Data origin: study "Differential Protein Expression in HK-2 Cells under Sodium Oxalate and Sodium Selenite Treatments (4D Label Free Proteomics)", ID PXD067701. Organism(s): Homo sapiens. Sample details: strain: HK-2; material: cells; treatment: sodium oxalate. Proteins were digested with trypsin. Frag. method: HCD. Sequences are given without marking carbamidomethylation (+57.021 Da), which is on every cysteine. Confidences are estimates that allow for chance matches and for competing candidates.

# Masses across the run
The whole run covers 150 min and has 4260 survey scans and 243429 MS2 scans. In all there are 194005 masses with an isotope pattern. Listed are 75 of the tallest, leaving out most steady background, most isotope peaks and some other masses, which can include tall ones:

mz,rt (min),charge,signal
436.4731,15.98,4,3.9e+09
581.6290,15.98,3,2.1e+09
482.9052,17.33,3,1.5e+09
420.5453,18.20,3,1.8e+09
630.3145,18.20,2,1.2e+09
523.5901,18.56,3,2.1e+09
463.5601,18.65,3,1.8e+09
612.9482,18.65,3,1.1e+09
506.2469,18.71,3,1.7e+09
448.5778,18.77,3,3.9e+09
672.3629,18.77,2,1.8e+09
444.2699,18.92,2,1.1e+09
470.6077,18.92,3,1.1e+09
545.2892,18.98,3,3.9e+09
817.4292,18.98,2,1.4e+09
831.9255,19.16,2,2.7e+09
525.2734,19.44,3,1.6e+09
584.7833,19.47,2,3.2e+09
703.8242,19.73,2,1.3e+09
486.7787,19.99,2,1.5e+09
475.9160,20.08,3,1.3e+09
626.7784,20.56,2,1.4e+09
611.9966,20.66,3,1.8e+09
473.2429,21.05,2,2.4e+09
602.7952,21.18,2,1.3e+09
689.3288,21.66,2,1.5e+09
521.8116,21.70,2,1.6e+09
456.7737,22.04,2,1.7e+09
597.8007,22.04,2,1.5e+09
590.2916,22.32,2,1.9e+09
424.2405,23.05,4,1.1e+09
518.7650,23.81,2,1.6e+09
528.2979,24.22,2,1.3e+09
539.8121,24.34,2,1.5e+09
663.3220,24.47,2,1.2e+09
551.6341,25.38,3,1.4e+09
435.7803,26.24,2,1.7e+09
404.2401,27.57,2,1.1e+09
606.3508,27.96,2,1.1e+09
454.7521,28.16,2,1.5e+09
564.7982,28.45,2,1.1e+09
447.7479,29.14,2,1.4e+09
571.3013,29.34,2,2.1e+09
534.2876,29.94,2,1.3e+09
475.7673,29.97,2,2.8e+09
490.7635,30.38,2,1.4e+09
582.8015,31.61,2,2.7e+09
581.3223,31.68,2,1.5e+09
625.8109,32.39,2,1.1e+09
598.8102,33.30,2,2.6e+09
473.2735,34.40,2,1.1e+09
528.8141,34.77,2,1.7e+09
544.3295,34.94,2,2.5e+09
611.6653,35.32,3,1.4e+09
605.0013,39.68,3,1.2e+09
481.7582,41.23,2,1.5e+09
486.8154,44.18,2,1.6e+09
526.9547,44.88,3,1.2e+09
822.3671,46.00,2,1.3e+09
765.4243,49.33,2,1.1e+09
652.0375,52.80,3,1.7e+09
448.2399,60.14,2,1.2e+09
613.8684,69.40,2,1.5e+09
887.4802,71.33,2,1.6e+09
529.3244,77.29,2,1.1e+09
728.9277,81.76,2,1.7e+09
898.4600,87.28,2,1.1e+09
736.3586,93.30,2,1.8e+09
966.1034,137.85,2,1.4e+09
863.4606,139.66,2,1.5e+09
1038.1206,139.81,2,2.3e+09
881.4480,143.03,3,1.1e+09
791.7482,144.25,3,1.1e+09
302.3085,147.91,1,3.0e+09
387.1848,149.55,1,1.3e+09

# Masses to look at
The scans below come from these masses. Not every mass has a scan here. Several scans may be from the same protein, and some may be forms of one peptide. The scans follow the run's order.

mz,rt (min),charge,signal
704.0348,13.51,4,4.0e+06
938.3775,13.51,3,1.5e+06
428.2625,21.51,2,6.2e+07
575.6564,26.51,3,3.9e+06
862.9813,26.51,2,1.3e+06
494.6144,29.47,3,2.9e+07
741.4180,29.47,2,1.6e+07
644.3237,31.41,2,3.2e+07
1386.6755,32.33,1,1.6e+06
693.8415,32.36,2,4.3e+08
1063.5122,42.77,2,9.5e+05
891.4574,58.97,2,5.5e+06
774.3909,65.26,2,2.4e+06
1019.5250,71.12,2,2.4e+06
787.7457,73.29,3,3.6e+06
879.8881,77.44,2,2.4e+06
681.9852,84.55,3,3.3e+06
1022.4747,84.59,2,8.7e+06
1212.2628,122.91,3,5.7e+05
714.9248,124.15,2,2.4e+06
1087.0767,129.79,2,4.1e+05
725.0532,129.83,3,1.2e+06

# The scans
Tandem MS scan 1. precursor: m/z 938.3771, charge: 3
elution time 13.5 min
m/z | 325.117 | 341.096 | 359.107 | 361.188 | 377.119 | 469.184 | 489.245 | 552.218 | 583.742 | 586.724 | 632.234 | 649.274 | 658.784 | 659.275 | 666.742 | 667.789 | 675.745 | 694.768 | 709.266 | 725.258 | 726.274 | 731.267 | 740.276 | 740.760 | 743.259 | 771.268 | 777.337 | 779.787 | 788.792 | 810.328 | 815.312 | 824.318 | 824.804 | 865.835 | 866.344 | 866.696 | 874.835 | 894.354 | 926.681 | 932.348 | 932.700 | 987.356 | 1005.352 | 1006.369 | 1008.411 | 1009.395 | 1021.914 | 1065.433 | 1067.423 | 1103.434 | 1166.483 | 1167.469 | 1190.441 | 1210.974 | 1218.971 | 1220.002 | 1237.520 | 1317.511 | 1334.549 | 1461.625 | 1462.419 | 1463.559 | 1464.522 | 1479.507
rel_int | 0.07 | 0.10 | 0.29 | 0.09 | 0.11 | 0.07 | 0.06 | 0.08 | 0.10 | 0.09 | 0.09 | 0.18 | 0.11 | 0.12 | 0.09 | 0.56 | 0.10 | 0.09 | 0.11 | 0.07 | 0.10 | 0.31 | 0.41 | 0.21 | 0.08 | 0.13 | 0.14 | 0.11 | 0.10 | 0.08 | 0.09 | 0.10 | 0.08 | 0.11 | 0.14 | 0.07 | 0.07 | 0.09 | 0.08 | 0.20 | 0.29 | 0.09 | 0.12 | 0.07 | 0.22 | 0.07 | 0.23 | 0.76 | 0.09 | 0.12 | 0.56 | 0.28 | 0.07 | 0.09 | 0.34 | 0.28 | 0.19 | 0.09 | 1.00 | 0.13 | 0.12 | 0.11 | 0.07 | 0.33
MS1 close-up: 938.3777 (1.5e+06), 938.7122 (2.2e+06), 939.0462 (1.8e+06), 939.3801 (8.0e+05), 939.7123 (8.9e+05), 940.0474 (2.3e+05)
Ions assigned: 361.188 y3 +ADR, 489.245 y4 +Q, 649.274 y5 +C, 777.337 y6 +Q, 469.184 y7(2+) +C, 1008.411 y8 +A, 1065.433 y9 +G, 1166.483 y10 +T, 583.742 y10(2+), 1237.520 y11 +A, 1334.549 y12 +P, 667.789 y12(2+), 1021.914 y18(2+), 1218.971 y21(2+) +PCH, 866.344 y22(3+) +C, 377.119 b3 +ESC, 771.268 b6 +PCH, 1005.352 b8 +PH, 1190.441 b10 +GQ, 675.745 b11(2+) +C, 1479.507 b12 +E, 740.276 b12(2+), 788.792 b13(2+) +P, 824.318 b14(2+) +A, 874.835 b15(2+) +T, 632.234 y5-17, 1317.511 y12-17, 658.784 y12-18(2+), 659.275 y12-17(2+), 359.107 b3-18, 987.356 b8-18, 586.724 b10-18(2+), 666.742 b11-18(2+), 731.267 b12-18(2+), 779.787 b13-18(2+), 815.312 b14-18(2+), 865.835 b15-18(2+), 894.354 b16-18(2+), 932.348 precursor-18(3+), 932.700 precursor-17(3+)
Candidate sequences:
1) ESCPCHPHGQCEPATGACQCQADR (prob. 99%)
From: Scavenger receptor class F member 1 (SCARF1, Q14162)

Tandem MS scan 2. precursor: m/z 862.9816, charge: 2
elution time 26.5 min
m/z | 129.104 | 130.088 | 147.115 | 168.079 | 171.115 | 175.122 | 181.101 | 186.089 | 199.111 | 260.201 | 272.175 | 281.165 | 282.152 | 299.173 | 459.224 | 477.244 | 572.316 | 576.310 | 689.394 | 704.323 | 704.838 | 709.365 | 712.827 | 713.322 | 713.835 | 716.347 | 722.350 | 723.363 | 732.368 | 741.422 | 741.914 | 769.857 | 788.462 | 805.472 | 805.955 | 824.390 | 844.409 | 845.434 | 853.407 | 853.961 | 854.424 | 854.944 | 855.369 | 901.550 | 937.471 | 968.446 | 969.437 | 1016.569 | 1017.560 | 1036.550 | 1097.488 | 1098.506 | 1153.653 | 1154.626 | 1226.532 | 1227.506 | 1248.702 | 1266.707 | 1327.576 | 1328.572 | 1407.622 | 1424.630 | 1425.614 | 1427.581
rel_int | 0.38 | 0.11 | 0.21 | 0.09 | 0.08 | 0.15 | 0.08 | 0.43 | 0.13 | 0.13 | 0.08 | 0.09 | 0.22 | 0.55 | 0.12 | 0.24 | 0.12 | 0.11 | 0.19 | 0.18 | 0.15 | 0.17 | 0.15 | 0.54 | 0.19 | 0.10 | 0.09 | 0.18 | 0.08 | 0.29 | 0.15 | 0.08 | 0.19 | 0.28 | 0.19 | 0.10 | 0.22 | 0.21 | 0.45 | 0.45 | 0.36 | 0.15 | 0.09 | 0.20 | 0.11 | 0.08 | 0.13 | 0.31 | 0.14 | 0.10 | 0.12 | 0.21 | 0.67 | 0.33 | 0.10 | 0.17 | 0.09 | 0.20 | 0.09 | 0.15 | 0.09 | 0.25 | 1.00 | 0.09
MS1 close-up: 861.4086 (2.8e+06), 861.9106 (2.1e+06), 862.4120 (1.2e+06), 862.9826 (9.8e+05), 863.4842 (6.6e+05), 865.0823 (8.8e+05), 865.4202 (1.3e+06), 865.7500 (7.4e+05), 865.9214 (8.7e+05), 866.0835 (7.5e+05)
Ions assigned: 175.122 y1 +R, 477.244 y5, 576.310 y6 +V, 689.394 y7 +L, 788.462 y8 +V, 901.550 y9 +I, 1016.569 y10 +D, 1153.653 y11 +H, 1266.707 y12 +I, 741.422 y14(2+) +SQ, 459.224 b4, 709.365 b6 +IH, 824.390 b7 +D, 937.471 b8 +I, 1036.550 b9 +V, 1248.702 b11 +LV, 853.961 precursor-18(2+)
Candidate sequences:
1) DKSQIHDIVLVGGSTR (prob. 98%)
From: Heat shock cognate 71 kDa protein (HSPA8, P11142)

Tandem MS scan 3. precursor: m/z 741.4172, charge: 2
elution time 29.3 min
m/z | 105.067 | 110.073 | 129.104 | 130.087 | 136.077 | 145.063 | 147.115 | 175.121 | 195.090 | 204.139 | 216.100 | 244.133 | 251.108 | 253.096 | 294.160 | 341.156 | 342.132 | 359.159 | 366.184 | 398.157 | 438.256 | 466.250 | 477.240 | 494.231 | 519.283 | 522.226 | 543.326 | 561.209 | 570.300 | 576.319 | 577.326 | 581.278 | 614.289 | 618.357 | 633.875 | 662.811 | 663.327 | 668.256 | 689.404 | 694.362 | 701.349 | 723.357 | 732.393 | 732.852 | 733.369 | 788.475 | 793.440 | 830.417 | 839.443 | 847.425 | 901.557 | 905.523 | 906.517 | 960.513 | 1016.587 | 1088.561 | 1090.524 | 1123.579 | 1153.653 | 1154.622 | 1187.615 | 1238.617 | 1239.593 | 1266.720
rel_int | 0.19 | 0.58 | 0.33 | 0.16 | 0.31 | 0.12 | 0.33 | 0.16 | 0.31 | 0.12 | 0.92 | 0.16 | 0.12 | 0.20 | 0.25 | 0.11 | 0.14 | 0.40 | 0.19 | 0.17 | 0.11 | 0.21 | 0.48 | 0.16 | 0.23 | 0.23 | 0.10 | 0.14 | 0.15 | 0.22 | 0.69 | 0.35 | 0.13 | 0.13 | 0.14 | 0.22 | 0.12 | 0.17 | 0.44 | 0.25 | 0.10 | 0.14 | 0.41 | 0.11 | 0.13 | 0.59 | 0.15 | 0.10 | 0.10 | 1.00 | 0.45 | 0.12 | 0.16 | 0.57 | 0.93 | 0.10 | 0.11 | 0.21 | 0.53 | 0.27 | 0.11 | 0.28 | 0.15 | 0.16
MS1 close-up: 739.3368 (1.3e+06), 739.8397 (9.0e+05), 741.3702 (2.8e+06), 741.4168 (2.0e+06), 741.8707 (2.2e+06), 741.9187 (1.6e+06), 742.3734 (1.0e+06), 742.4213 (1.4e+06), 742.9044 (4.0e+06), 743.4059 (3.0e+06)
Relative to scan 2, this peptide measures about 243.13 Da lighter. Recurring here: that scan's y5, y6, y7, y8, y9, y10, y11 and y12. Moved by the same mass: that scan's b4 to 216.100 (b2 here), b9 to 793.440 (b7 here).
Ions assigned: 175.121 y1 +R, 477.240 y5, 576.319 y6 +V, 689.404 y7 +L, 788.475 y8 +V, 901.557 y9 +I, 1016.587 y10 +D, 1153.653 y11 +H, 577.326 y11(2+), 1266.720 y12 +I, 633.875 y12(2+), 216.100 b2 +SQ, 466.250 b4 +IH, 581.278 b5 +D, 694.362 b6 +I, 793.440 b7 +V, 906.517 b8 +L, 145.063 GS internal, 253.096 HD internal, 366.184 IHD internal, 110.073 imm. H
Candidate sequences:
1) SQIHDIVLVGGSTR (prob. 99%)
From: Heat shock cognate 71 kDa protein (HSPA8, P11142)

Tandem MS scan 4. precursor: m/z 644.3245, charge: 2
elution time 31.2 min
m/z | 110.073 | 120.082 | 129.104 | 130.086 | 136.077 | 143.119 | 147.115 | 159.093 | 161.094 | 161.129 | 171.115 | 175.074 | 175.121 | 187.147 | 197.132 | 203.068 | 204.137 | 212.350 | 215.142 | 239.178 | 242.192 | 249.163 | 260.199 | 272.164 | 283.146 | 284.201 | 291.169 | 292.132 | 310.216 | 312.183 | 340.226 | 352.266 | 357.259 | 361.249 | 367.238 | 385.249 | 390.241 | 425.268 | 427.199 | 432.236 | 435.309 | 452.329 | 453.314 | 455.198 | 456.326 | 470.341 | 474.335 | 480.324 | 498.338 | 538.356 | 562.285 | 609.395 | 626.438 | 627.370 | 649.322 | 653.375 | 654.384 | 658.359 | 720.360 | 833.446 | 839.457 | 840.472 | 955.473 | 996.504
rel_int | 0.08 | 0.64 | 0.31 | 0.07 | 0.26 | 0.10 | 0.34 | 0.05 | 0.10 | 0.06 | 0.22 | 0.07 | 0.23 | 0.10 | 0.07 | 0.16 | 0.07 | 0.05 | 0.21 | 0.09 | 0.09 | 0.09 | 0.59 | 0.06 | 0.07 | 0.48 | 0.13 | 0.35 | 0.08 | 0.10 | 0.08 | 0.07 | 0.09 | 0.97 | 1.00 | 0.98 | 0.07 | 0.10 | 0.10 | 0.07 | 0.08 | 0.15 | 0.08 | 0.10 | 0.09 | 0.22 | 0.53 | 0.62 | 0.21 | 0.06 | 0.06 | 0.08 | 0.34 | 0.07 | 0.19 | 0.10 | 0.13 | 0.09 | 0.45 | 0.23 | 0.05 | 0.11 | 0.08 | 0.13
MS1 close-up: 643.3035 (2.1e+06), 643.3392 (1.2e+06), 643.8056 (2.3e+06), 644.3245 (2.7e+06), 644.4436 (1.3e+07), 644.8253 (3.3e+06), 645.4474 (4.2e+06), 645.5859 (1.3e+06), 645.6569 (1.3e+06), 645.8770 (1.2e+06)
Ions assigned: 147.115 y1 +K, 204.137 y2 +G, 291.169 y3 +S, 390.241 y4 +V, 562.285 y6 +GD, 649.322 y7 +S, 720.360 y8 +A, 833.446 y9 +I, 996.504 y10 +Y, 292.132 b3 +SGF, 455.198 b4 +Y, 129.104 y1-18, 130.086 y1-17, 427.199 a4, 272.164 IAS internal, 120.082 imm. F, 136.077 imm. Y
Candidate sequences:
1) SGFYIASGDVSGK (prob. 99%)
From: WD repeat-containing protein 1 (WDR1, O75083)

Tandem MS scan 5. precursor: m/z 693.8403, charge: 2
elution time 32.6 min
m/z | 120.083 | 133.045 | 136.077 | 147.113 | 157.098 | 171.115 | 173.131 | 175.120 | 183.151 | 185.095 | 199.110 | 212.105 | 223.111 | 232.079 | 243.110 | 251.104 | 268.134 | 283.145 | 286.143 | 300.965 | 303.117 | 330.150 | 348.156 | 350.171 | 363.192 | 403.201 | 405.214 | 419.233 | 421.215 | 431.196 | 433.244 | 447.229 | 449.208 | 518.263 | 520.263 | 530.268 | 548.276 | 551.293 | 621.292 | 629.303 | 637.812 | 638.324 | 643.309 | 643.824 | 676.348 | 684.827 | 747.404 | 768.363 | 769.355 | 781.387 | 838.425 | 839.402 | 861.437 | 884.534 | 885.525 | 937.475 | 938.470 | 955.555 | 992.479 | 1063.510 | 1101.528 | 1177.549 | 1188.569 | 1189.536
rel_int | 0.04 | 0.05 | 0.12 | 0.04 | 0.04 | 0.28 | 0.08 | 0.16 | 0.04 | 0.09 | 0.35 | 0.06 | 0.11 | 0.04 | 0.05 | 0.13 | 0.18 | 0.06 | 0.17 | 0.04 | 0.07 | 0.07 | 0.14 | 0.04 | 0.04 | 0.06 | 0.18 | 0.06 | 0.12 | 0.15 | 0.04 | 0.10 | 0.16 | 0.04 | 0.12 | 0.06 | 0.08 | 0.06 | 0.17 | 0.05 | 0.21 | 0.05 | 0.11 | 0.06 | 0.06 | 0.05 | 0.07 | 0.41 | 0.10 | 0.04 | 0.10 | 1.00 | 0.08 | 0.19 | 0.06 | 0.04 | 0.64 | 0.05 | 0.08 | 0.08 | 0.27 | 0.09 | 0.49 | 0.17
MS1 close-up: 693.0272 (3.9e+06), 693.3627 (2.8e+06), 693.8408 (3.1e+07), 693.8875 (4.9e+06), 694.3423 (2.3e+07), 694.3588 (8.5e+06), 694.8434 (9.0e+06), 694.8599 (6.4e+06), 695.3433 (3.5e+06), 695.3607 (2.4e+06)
Ions assigned: 175.120 y1 +R, 405.214 y3 +TE, 621.292 y5 +TD, 768.363 y6 +F, 839.402 y7 +A, 938.470 y8 +V, 1101.528 y9 +Y, 1188.569 y10 +S, 643.309 y11(2+) +P, 199.110 b2 +TP, 286.143 b3 +S, 449.208 b4 +Y, 548.276 b5 +V, 268.134 b3-18, 431.196 b4-18, 530.268 b5-18, 171.115 a2, 421.215 a4, 684.827 precursor-18(2+), 157.098 PS-28 internal, 185.095 PS internal, 223.111 SY-28 internal, 251.104 SY internal, 419.233 VAFT internal, 447.229 PSYV internal, 518.263 PSYVA internal, 120.083 imm. F, 136.077 imm. Y
Candidate sequences:
1) TPSYVAFTDTER (prob. 99%)
From: Heat shock cognate 71 kDa protein (HSPA8, P11142) (or a close relative)

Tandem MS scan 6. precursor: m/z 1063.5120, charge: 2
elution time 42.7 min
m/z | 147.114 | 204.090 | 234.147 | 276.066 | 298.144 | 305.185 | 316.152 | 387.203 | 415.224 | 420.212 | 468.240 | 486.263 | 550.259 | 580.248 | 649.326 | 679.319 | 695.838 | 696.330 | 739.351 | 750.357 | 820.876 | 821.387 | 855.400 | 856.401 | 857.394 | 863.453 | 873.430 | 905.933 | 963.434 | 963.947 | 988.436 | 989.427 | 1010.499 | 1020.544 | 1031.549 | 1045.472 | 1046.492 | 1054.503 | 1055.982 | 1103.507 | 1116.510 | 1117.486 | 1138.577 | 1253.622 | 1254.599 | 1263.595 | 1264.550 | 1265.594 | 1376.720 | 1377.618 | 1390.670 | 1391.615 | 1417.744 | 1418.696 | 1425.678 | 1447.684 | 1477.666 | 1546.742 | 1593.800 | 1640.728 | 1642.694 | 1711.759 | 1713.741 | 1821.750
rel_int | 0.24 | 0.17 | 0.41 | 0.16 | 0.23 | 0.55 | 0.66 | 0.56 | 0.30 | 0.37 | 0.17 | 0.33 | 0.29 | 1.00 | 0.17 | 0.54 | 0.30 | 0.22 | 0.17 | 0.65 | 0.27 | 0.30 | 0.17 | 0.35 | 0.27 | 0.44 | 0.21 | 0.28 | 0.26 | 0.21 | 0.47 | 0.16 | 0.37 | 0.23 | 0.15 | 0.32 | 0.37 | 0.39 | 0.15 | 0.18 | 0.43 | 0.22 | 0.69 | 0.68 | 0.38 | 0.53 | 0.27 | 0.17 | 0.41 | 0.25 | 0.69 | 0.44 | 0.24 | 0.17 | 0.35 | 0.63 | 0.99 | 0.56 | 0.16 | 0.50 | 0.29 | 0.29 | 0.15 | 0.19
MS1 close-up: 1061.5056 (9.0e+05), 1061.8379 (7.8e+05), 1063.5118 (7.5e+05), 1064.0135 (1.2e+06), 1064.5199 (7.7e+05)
Ions assigned: 147.114 y1 +K, 234.147 y2 +S, 305.185 y3 +A, 420.212 y4 +D, 580.248 y5 +C, 679.319 y6 +V, 750.357 y7 +A, 863.453 y8 +L, 1010.499 y9 +F, 1138.577 y11 +GA, 1390.670 y13 +HD, 695.838 y13(2+), 1477.666 y14 +S, 739.351 y14(2+), 1640.728 y15 +Y, 820.876 y15(2+), 1711.759 y16 +A, 856.401 y16(2+), 905.933 y17(2+) +V, 963.434 y18(2+) +D, 316.152 b3 +VTD, 415.224 b4 +V, 486.263 b5 +A, 649.326 b6 +Y, 873.430 b8 +SH, 988.436 b9 +D, 1045.472 b10 +G, 1116.510 b11 +A, 1263.595 b12 +F, 1447.684 b14 +LA, 1546.742 b15 +V, 298.144 b3-18, 468.240 b5-18, 855.400 b8-18, 1054.503 precursor-18(2+), 276.066 CD internal
Candidate sequences:
1) VTDVAYSHDGAFLAVCDASK (prob. 99%)
From: WD repeat-containing protein 1 (WDR1, O75083)

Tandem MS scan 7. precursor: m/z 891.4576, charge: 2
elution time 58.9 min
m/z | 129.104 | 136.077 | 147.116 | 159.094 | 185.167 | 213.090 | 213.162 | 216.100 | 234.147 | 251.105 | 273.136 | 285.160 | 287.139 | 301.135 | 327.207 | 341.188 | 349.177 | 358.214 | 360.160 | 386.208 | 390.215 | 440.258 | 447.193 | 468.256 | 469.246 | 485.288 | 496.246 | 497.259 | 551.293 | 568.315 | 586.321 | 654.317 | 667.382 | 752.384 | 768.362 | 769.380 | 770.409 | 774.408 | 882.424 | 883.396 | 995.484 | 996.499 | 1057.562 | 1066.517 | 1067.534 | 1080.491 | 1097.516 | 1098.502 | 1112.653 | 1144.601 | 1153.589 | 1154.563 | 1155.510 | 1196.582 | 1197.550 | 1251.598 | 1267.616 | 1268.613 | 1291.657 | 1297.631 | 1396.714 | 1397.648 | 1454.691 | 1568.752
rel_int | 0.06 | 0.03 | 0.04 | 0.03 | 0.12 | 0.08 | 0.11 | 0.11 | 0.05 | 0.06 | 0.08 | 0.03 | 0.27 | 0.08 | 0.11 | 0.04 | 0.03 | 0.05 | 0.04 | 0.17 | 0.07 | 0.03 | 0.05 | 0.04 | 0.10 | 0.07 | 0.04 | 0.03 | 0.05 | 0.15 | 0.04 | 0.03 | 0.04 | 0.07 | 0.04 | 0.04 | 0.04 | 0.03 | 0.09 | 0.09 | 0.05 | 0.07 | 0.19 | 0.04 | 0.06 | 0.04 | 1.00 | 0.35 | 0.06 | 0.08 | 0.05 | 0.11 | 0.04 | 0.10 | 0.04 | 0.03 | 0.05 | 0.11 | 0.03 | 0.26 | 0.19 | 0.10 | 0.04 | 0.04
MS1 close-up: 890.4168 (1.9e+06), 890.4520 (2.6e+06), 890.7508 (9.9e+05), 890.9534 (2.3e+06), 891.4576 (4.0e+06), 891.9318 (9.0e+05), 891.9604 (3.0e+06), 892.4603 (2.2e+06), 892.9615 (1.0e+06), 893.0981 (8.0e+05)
Ions assigned: 390.215 y3 +SQR, 1097.516 y9, 1196.582 y10 +V, 1297.631 y11 +T, 1396.714 y12 +V, 216.100 b2 +TN, 287.139 b3 +A, 386.208 b4 +V, 586.321 b6 +VT, 1080.491 y9-17, 468.256 b5-17, 568.315 b6-18, 667.382 b7-18, 358.214 a4, 285.160 NAV internal, 136.077 imm. Y
Candidate sequences:
1) TNAVVTVPAYFNDSQR (prob. 90%)
From: Heat shock cognate 71 kDa protein (HSPA8, P11142)

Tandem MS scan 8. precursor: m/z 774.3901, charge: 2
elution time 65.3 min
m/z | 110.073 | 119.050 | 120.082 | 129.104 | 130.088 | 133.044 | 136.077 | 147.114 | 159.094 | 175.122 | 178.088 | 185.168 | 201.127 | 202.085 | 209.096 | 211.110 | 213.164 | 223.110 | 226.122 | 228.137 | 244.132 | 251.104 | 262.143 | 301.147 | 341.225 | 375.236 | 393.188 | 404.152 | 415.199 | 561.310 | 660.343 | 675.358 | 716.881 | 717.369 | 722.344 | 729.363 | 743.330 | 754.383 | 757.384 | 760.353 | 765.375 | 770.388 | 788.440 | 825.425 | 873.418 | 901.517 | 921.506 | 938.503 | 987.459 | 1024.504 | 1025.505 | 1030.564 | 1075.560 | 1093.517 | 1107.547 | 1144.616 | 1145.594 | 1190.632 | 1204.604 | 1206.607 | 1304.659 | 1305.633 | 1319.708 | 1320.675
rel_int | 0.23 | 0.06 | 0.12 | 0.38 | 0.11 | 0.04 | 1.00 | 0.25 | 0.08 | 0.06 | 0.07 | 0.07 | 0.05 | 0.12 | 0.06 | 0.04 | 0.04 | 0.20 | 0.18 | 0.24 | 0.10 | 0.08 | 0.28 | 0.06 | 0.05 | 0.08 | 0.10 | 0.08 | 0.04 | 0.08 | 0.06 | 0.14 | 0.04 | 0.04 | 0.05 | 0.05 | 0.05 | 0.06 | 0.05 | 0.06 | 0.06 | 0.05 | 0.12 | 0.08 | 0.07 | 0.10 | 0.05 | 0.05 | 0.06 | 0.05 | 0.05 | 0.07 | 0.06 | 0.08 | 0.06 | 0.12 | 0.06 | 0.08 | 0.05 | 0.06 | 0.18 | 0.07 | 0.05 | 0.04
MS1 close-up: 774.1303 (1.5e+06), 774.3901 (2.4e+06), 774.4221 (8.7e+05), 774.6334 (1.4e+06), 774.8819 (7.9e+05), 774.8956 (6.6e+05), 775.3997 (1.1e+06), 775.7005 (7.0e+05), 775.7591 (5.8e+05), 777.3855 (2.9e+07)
Ions assigned: 147.114 y1 +K, 262.143 y2 +D, 561.310 y4 +WL, 675.358 y5 +N, 788.440 y6 +I, 901.517 y7 +I, 1030.564 y8 +E, 1144.616 y9 +N, 1304.659 y10 +C, 716.881 y11(2+) +K, 244.132 b2 +DK, 873.418 b7, 987.459 b8 +N, 129.104 y1-18, 130.088 y1-17, 226.122 b2-18, 765.375 precursor-18(2+), 415.199 WLD internal, 133.044 imm. C(cam), 159.094 imm. W
Candidate sequences:
1) DKCNEIINWLDK (prob. 99%)
From: Heat shock cognate 71 kDa protein (HSPA8, P11142)

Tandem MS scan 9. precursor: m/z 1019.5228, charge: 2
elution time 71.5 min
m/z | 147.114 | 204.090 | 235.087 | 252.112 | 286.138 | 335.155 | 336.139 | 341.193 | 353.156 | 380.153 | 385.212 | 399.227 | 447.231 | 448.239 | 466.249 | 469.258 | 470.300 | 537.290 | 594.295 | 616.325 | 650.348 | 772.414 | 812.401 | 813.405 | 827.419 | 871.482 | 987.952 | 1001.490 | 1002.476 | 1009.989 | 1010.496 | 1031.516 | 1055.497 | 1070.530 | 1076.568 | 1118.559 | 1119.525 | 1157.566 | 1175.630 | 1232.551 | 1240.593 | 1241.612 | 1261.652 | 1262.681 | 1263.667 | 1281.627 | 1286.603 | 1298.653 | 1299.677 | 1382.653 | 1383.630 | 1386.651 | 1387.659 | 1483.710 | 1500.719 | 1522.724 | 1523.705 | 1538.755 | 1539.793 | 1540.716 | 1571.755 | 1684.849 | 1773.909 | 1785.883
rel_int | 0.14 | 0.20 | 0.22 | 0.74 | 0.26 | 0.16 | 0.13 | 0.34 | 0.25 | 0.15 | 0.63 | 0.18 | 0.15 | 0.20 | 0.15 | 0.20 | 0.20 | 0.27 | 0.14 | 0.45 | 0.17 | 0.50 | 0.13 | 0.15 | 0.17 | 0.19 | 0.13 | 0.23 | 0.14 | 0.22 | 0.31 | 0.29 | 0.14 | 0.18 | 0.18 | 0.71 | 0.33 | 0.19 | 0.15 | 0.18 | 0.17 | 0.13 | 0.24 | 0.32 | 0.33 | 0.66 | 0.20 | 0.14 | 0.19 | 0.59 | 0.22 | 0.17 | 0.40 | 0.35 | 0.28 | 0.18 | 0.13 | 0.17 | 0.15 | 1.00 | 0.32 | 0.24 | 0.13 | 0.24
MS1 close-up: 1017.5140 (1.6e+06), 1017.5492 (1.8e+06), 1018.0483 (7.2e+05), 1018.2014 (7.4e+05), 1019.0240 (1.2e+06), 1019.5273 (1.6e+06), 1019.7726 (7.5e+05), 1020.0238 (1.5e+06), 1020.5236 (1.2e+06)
Ions assigned: 147.114 y1 +K, 341.193 y3 +HG, 469.258 y4 +Q, 616.325 y5 +F, 772.414 y7 +GV, 871.482 y8 +V, 1031.516 y9 +C, 1118.559 y10 +S, 1281.627 y11 +Y, 1382.653 y12 +T, 1483.710 y13 +T, 1540.716 y14 +G, 827.419 y15(2+) +L, 385.212 b4, 1522.724 y14-18, 1523.705 y14-17, 1010.496 precursor-18(2+), 399.227 GIDL internal
Candidate sequences:
1) VGIDLGTTYSCVGVFQHGK (prob. 99%)
From: Heat shock cognate 71 kDa protein (HSPA8, P11142)

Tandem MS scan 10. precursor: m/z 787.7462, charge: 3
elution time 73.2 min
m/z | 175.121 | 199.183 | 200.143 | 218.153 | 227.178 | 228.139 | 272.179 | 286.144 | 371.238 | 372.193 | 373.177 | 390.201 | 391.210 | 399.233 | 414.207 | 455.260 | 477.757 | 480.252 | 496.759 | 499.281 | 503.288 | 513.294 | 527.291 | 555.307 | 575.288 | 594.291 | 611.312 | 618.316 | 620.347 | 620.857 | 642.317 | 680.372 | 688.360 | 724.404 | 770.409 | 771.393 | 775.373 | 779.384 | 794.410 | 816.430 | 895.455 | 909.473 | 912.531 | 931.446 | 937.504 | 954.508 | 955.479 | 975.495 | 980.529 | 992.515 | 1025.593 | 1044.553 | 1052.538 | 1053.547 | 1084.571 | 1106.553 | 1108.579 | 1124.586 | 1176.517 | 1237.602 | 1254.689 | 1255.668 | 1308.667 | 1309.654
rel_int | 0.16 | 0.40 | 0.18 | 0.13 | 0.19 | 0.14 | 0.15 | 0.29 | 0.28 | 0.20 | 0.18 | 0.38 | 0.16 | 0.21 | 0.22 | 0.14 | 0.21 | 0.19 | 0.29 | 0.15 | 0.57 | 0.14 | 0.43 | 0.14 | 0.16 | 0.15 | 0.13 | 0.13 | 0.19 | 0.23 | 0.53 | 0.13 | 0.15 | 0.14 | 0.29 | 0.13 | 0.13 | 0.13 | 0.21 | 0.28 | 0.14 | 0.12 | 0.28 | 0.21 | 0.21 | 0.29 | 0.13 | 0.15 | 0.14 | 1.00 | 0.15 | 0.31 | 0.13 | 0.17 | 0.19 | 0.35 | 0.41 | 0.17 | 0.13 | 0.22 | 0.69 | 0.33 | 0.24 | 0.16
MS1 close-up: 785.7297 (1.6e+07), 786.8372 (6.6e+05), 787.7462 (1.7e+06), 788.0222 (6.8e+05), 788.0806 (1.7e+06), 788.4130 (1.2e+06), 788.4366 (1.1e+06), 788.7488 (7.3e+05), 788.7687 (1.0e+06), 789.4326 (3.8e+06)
Ions assigned: 218.153 y2 +AK, 480.252 y4 +FD, 680.372 y6 +TV, 794.410 y7 +N, 895.455 y8 +T, 992.515 y9 +P, 496.759 y9(2+), 1106.553 y10 +N, 1237.602 y11 +M, 227.178 b2 +LI, 399.233 b4 +GD, 954.508 b9, 477.757 b9(2+), 527.291 b10(2+) +V, 1255.668 b12 +AM, 200.143 y2-18, 975.495 y9-17, 199.183 a2, 286.144 IGD internal
Candidate sequences:
1) LIGDAAK[Carbamyl]NQVAMNPTNTVFDAK (prob. 75%)
From: Heat shock cognate 71 kDa protein (HSPA8, P11142), if the peptide is right

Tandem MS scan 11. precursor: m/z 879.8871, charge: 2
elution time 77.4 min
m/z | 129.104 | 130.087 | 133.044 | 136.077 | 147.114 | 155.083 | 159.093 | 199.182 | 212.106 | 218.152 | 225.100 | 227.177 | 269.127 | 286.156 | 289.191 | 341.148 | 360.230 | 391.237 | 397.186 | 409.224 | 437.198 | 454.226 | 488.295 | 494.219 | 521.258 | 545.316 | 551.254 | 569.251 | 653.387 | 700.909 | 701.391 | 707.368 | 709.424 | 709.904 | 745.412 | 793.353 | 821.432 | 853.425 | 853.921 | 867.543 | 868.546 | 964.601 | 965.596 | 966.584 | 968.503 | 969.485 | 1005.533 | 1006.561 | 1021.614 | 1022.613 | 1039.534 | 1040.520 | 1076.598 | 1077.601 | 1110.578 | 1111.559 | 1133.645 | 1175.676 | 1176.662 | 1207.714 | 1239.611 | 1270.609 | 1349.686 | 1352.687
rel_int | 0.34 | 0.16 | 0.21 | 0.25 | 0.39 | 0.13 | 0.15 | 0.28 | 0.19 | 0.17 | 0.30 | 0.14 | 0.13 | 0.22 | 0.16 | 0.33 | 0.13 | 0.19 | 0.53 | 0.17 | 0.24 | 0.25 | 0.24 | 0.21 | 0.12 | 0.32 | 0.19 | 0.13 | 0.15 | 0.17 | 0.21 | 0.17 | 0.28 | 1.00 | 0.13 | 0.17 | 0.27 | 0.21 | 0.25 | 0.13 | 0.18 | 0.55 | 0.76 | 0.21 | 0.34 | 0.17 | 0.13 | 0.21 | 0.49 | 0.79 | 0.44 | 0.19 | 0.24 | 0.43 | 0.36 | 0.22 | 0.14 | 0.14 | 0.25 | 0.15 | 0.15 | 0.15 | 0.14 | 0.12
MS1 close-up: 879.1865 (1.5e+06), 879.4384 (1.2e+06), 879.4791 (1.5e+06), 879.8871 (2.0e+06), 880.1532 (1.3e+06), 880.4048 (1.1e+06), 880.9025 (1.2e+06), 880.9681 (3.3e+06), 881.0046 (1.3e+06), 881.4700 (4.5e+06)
Ions assigned: 147.114 y1 +K, 391.237 y3 +PF, 488.295 y4 +P, 545.316 y5 +G, 821.432 y7 +FE, 968.503 y8 +F, 1039.534 y9 +A, 1110.578 y10 +A, 1270.609 y11 +C, 129.104 y1-18, 130.087 y1-17, 133.044 imm. C(cam)
Candidate sequences:
1) GSDDNCAAFFEGPPFK (prob. 99%)
From: WD repeat-containing protein 1 (WDR1, O75083)

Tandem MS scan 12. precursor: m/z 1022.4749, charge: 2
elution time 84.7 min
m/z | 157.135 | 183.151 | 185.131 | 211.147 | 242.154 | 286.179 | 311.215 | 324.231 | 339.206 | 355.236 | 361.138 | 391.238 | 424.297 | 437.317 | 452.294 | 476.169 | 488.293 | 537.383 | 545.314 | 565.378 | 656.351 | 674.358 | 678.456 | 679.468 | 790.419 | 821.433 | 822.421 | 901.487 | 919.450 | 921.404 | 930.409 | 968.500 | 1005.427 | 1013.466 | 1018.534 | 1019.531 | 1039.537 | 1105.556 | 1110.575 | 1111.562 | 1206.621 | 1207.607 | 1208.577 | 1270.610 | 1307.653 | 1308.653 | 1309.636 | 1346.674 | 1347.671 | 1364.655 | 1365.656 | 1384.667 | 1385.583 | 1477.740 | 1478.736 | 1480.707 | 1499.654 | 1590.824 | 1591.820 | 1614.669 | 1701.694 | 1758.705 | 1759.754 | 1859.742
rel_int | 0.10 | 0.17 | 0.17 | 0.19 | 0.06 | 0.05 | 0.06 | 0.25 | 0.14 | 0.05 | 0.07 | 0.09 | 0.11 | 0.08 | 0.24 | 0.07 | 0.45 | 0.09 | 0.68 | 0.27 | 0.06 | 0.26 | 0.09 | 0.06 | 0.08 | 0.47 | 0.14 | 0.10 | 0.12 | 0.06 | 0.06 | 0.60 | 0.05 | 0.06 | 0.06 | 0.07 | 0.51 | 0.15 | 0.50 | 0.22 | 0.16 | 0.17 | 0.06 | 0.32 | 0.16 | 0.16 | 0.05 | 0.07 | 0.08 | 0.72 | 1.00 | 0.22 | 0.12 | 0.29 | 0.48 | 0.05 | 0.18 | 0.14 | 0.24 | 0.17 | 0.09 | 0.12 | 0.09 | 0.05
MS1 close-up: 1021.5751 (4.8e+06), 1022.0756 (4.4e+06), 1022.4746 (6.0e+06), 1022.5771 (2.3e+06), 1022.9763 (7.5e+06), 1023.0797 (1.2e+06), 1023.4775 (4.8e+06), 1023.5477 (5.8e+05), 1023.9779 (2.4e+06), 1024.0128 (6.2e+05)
Relative to scan 11, the neutral mass is about 285.18 Da heavier. Shared peaks include scan 11's y3, y4, y5, y7, y8, y9, y10 and y11.
Ions assigned: 391.238 y3 +PFK, 488.293 y4 +P, 545.314 y5 +G, 674.358 y6 +E, 821.433 y7 +F, 968.500 y8 +F, 1039.537 y9 +A, 1110.575 y10 +A, 1270.610 y11 +C, 930.409 y17(2+), 185.131 b2 +LA, 286.179 b3 +T, 656.351 y6-18, 921.404 y17-18(2+), 157.135 a2, 1013.466 precursor-18(2+), 361.138 TGSD internal
Candidate sequences:
1) LATGSDDNCAAFFEGPPFK (prob. 99%)
From: WD repeat-containing protein 1 (WDR1, O75083)

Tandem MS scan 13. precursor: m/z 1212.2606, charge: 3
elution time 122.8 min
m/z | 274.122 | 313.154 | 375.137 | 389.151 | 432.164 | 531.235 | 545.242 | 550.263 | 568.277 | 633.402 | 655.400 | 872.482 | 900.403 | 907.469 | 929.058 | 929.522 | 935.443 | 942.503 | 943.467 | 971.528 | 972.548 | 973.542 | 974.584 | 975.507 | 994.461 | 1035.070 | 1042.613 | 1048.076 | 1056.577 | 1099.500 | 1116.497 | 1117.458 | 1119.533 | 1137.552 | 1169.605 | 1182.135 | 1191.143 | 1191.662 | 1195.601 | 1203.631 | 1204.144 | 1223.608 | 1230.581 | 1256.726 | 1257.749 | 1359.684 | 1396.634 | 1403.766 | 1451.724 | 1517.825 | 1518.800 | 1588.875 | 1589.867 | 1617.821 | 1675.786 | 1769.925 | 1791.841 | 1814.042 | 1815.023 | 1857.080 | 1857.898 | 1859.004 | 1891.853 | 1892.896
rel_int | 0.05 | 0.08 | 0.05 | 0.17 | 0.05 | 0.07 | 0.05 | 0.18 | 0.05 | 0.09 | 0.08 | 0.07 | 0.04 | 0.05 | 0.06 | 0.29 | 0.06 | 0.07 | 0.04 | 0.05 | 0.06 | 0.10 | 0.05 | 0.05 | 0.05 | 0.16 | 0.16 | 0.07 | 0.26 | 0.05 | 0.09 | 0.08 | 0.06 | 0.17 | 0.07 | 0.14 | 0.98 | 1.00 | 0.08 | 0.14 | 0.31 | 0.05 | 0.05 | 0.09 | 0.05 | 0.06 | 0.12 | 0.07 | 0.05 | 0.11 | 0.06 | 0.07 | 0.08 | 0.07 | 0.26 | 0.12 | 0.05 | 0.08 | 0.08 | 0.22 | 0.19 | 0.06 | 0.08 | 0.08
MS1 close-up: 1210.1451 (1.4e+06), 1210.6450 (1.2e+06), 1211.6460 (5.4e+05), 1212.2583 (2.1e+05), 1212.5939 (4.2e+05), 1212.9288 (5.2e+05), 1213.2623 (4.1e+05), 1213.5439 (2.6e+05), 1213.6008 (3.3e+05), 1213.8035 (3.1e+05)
Ions assigned: 655.400 y5, 942.503 y8 +GTE, 1675.786 y14, 1891.853 y16 +TD, 274.122 b2 +IC, 389.151 b3 +D, 545.242 b5 +VG, 1169.605 b11
Candidate sequences:
1) ICDVGVSLPLDENMTVTDPEACYIGTEPWKPK (prob. 90%)
From: Lymphokine-activated killer T-cell-originated protein kinase (PBK, Q96KB5)

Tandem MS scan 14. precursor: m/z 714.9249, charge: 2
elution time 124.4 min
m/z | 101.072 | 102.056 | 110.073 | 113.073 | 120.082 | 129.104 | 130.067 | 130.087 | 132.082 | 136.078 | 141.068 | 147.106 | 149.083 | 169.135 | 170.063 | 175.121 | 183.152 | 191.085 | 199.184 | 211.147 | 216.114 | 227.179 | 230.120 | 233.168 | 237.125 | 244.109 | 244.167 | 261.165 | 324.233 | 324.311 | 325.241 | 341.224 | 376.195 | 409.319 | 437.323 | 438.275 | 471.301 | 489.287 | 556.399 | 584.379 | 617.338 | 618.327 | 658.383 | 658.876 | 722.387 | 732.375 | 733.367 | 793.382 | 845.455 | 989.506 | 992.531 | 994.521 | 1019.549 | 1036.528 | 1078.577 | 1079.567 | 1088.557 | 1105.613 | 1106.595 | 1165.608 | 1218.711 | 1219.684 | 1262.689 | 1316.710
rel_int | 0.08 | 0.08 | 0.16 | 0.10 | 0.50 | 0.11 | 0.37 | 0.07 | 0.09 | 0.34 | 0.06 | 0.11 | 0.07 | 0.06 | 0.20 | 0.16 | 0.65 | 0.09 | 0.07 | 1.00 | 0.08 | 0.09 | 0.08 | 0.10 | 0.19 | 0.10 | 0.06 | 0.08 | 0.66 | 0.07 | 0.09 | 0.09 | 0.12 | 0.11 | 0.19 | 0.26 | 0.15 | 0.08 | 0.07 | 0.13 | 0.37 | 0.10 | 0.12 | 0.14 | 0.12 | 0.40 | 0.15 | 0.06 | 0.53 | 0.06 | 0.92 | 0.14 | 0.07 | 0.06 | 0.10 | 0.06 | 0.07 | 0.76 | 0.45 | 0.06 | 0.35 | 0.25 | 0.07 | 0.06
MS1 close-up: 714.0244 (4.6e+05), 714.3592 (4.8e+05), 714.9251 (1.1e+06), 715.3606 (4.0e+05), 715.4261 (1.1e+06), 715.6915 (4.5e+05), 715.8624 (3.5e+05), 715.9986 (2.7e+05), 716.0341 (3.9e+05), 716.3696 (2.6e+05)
Ions assigned: 175.121 y1 +R, 376.195 y3 +SN, 489.287 y4 +L, 617.338 y5 +Q, 732.375 y6 +D, 845.455 y7 +I, 992.531 y8 +F, 1105.613 y9 +L, 1218.711 y10 +I, 658.383 y11(2+) +P, 211.147 b2 +LP, 324.233 b3 +I, 437.323 b4 +L, 584.379 b5 +F, 183.152 a2, 409.319 a4, 199.184 IL-28 internal, 227.179 IL internal, 471.301 PILF internal, 101.072 imm. Q, 120.082 imm. F
Candidate sequences:
1) LPILFIDQLSNR (prob. 99%)
From: Lipid scramblase CLPTM1L (CLPTM1L, Q96KA5)

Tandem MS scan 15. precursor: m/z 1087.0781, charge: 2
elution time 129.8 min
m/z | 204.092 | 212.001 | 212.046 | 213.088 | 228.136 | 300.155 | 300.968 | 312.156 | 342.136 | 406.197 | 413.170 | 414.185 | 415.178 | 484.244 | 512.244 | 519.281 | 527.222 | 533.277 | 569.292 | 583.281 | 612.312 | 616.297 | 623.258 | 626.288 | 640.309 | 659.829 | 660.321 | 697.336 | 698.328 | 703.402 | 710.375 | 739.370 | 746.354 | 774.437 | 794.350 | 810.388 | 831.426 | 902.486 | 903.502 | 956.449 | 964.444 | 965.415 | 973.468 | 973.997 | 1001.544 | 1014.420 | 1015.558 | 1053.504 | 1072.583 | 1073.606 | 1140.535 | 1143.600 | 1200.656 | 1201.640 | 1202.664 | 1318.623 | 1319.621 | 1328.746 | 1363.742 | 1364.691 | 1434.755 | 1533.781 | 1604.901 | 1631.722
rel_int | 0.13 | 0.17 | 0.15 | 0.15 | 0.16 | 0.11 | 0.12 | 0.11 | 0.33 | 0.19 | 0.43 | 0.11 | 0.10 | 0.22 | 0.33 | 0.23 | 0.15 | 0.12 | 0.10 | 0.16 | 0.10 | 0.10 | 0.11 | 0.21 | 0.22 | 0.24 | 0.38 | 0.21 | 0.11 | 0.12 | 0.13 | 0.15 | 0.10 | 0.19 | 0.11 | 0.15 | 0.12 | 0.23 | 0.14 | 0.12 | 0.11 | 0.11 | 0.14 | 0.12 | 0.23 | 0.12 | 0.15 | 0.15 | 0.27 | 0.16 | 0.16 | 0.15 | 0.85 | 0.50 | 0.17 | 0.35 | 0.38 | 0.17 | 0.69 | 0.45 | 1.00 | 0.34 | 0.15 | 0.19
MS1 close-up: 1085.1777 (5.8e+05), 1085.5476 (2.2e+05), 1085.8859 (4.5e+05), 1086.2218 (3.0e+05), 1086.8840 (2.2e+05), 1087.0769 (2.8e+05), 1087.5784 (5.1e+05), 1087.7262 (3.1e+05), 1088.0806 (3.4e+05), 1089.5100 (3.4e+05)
Ions assigned: 406.197 y4, 519.281 y5 +L, 703.402 y7 +AI, 774.437 y8 +A, 902.486 y9 +Q, 1001.544 y10 +V, 1072.583 y11 +A, 1200.656 y13 +GA, 1363.742 y14 +Y, 1434.755 y15 +A, 228.136 b2 +IN, 739.370 b7, 810.388 b8 +A, 973.468 b9 +Y, 623.258 b6-17, 956.449 b9-17, 300.155 EAV internal, 413.170 PDEA internal
Candidate sequences:
1) INPDEAVAYGAAVQAAILSGDK (prob. 99%)
From: Heat shock cognate 71 kDa protein (HSPA8, P11142)

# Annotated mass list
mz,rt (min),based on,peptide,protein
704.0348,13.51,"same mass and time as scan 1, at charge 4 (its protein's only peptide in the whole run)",ESCPCHPHGQCEPATGACQCQADR,SCARF1 (rests on one peptide)
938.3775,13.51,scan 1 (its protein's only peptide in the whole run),ESCPCHPHGQCEPATGACQCQADR,SCARF1 (rests on one peptide)
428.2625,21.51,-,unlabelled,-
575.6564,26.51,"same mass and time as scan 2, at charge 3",DKSQIHDIVLVGGSTR,HSPA8
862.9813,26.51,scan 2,DKSQIHDIVLVGGSTR,HSPA8
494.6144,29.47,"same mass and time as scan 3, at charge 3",SQIHDIVLVGGSTR,HSPA8
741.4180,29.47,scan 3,SQIHDIVLVGGSTR,HSPA8
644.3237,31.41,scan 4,SGFYIASGDVSGK,WDR1
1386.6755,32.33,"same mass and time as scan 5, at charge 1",TPSYVAFTDTER,HSPA8 (or a close relative)
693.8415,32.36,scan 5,TPSYVAFTDTER,HSPA8 (or a close relative)
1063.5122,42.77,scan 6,VTDVAYSHDGAFLAVCDASK,WDR1
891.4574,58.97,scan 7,TNAVVTVPAYFNDSQR,HSPA8
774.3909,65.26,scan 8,DKCNEIINWLDK,HSPA8
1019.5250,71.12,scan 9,VGIDLGTTYSCVGVFQHGK,HSPA8
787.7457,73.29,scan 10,LIGDAAK[Carbamyl]NQVAMNPTNTVFDAK (uncertain),"HSPA8, if the peptide is right"
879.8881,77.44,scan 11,GSDDNCAAFFEGPPFK,WDR1
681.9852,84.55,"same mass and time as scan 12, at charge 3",LATGSDDNCAAFFEGPPFK,WDR1
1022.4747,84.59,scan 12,LATGSDDNCAAFFEGPPFK,WDR1
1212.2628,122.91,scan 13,ICDVGVSLPLDENMTVTDPEACYIGTEPWKPK,PBK
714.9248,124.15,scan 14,LPILFIDQLSNR,CLPTM1L
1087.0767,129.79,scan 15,INPDEAVAYGAAVQAAILSGDK,HSPA8
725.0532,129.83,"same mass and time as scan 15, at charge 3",INPDEAVAYGAAVQAAILSGDK,HSPA8

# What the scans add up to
- Scans 2, 3, 5, 7, 8, 9 and 15: 7 peptides of Heat shock cognate 71 kDa protein (HSPA8, P11142). These scans cover residues 7-25, 38-49, 140-155, 327-342, 363-384 and 572-583 of its 646 residues. 1 of the peptides could also come from a close relative. Scan 10 may belong here too.
- Scans 4, 6, 11 and 12: 4 peptides of WD repeat-containing protein 1 (WDR1, O75083). These scans cover residues 69-81, 162-180 and 492-511 of its 606 residues.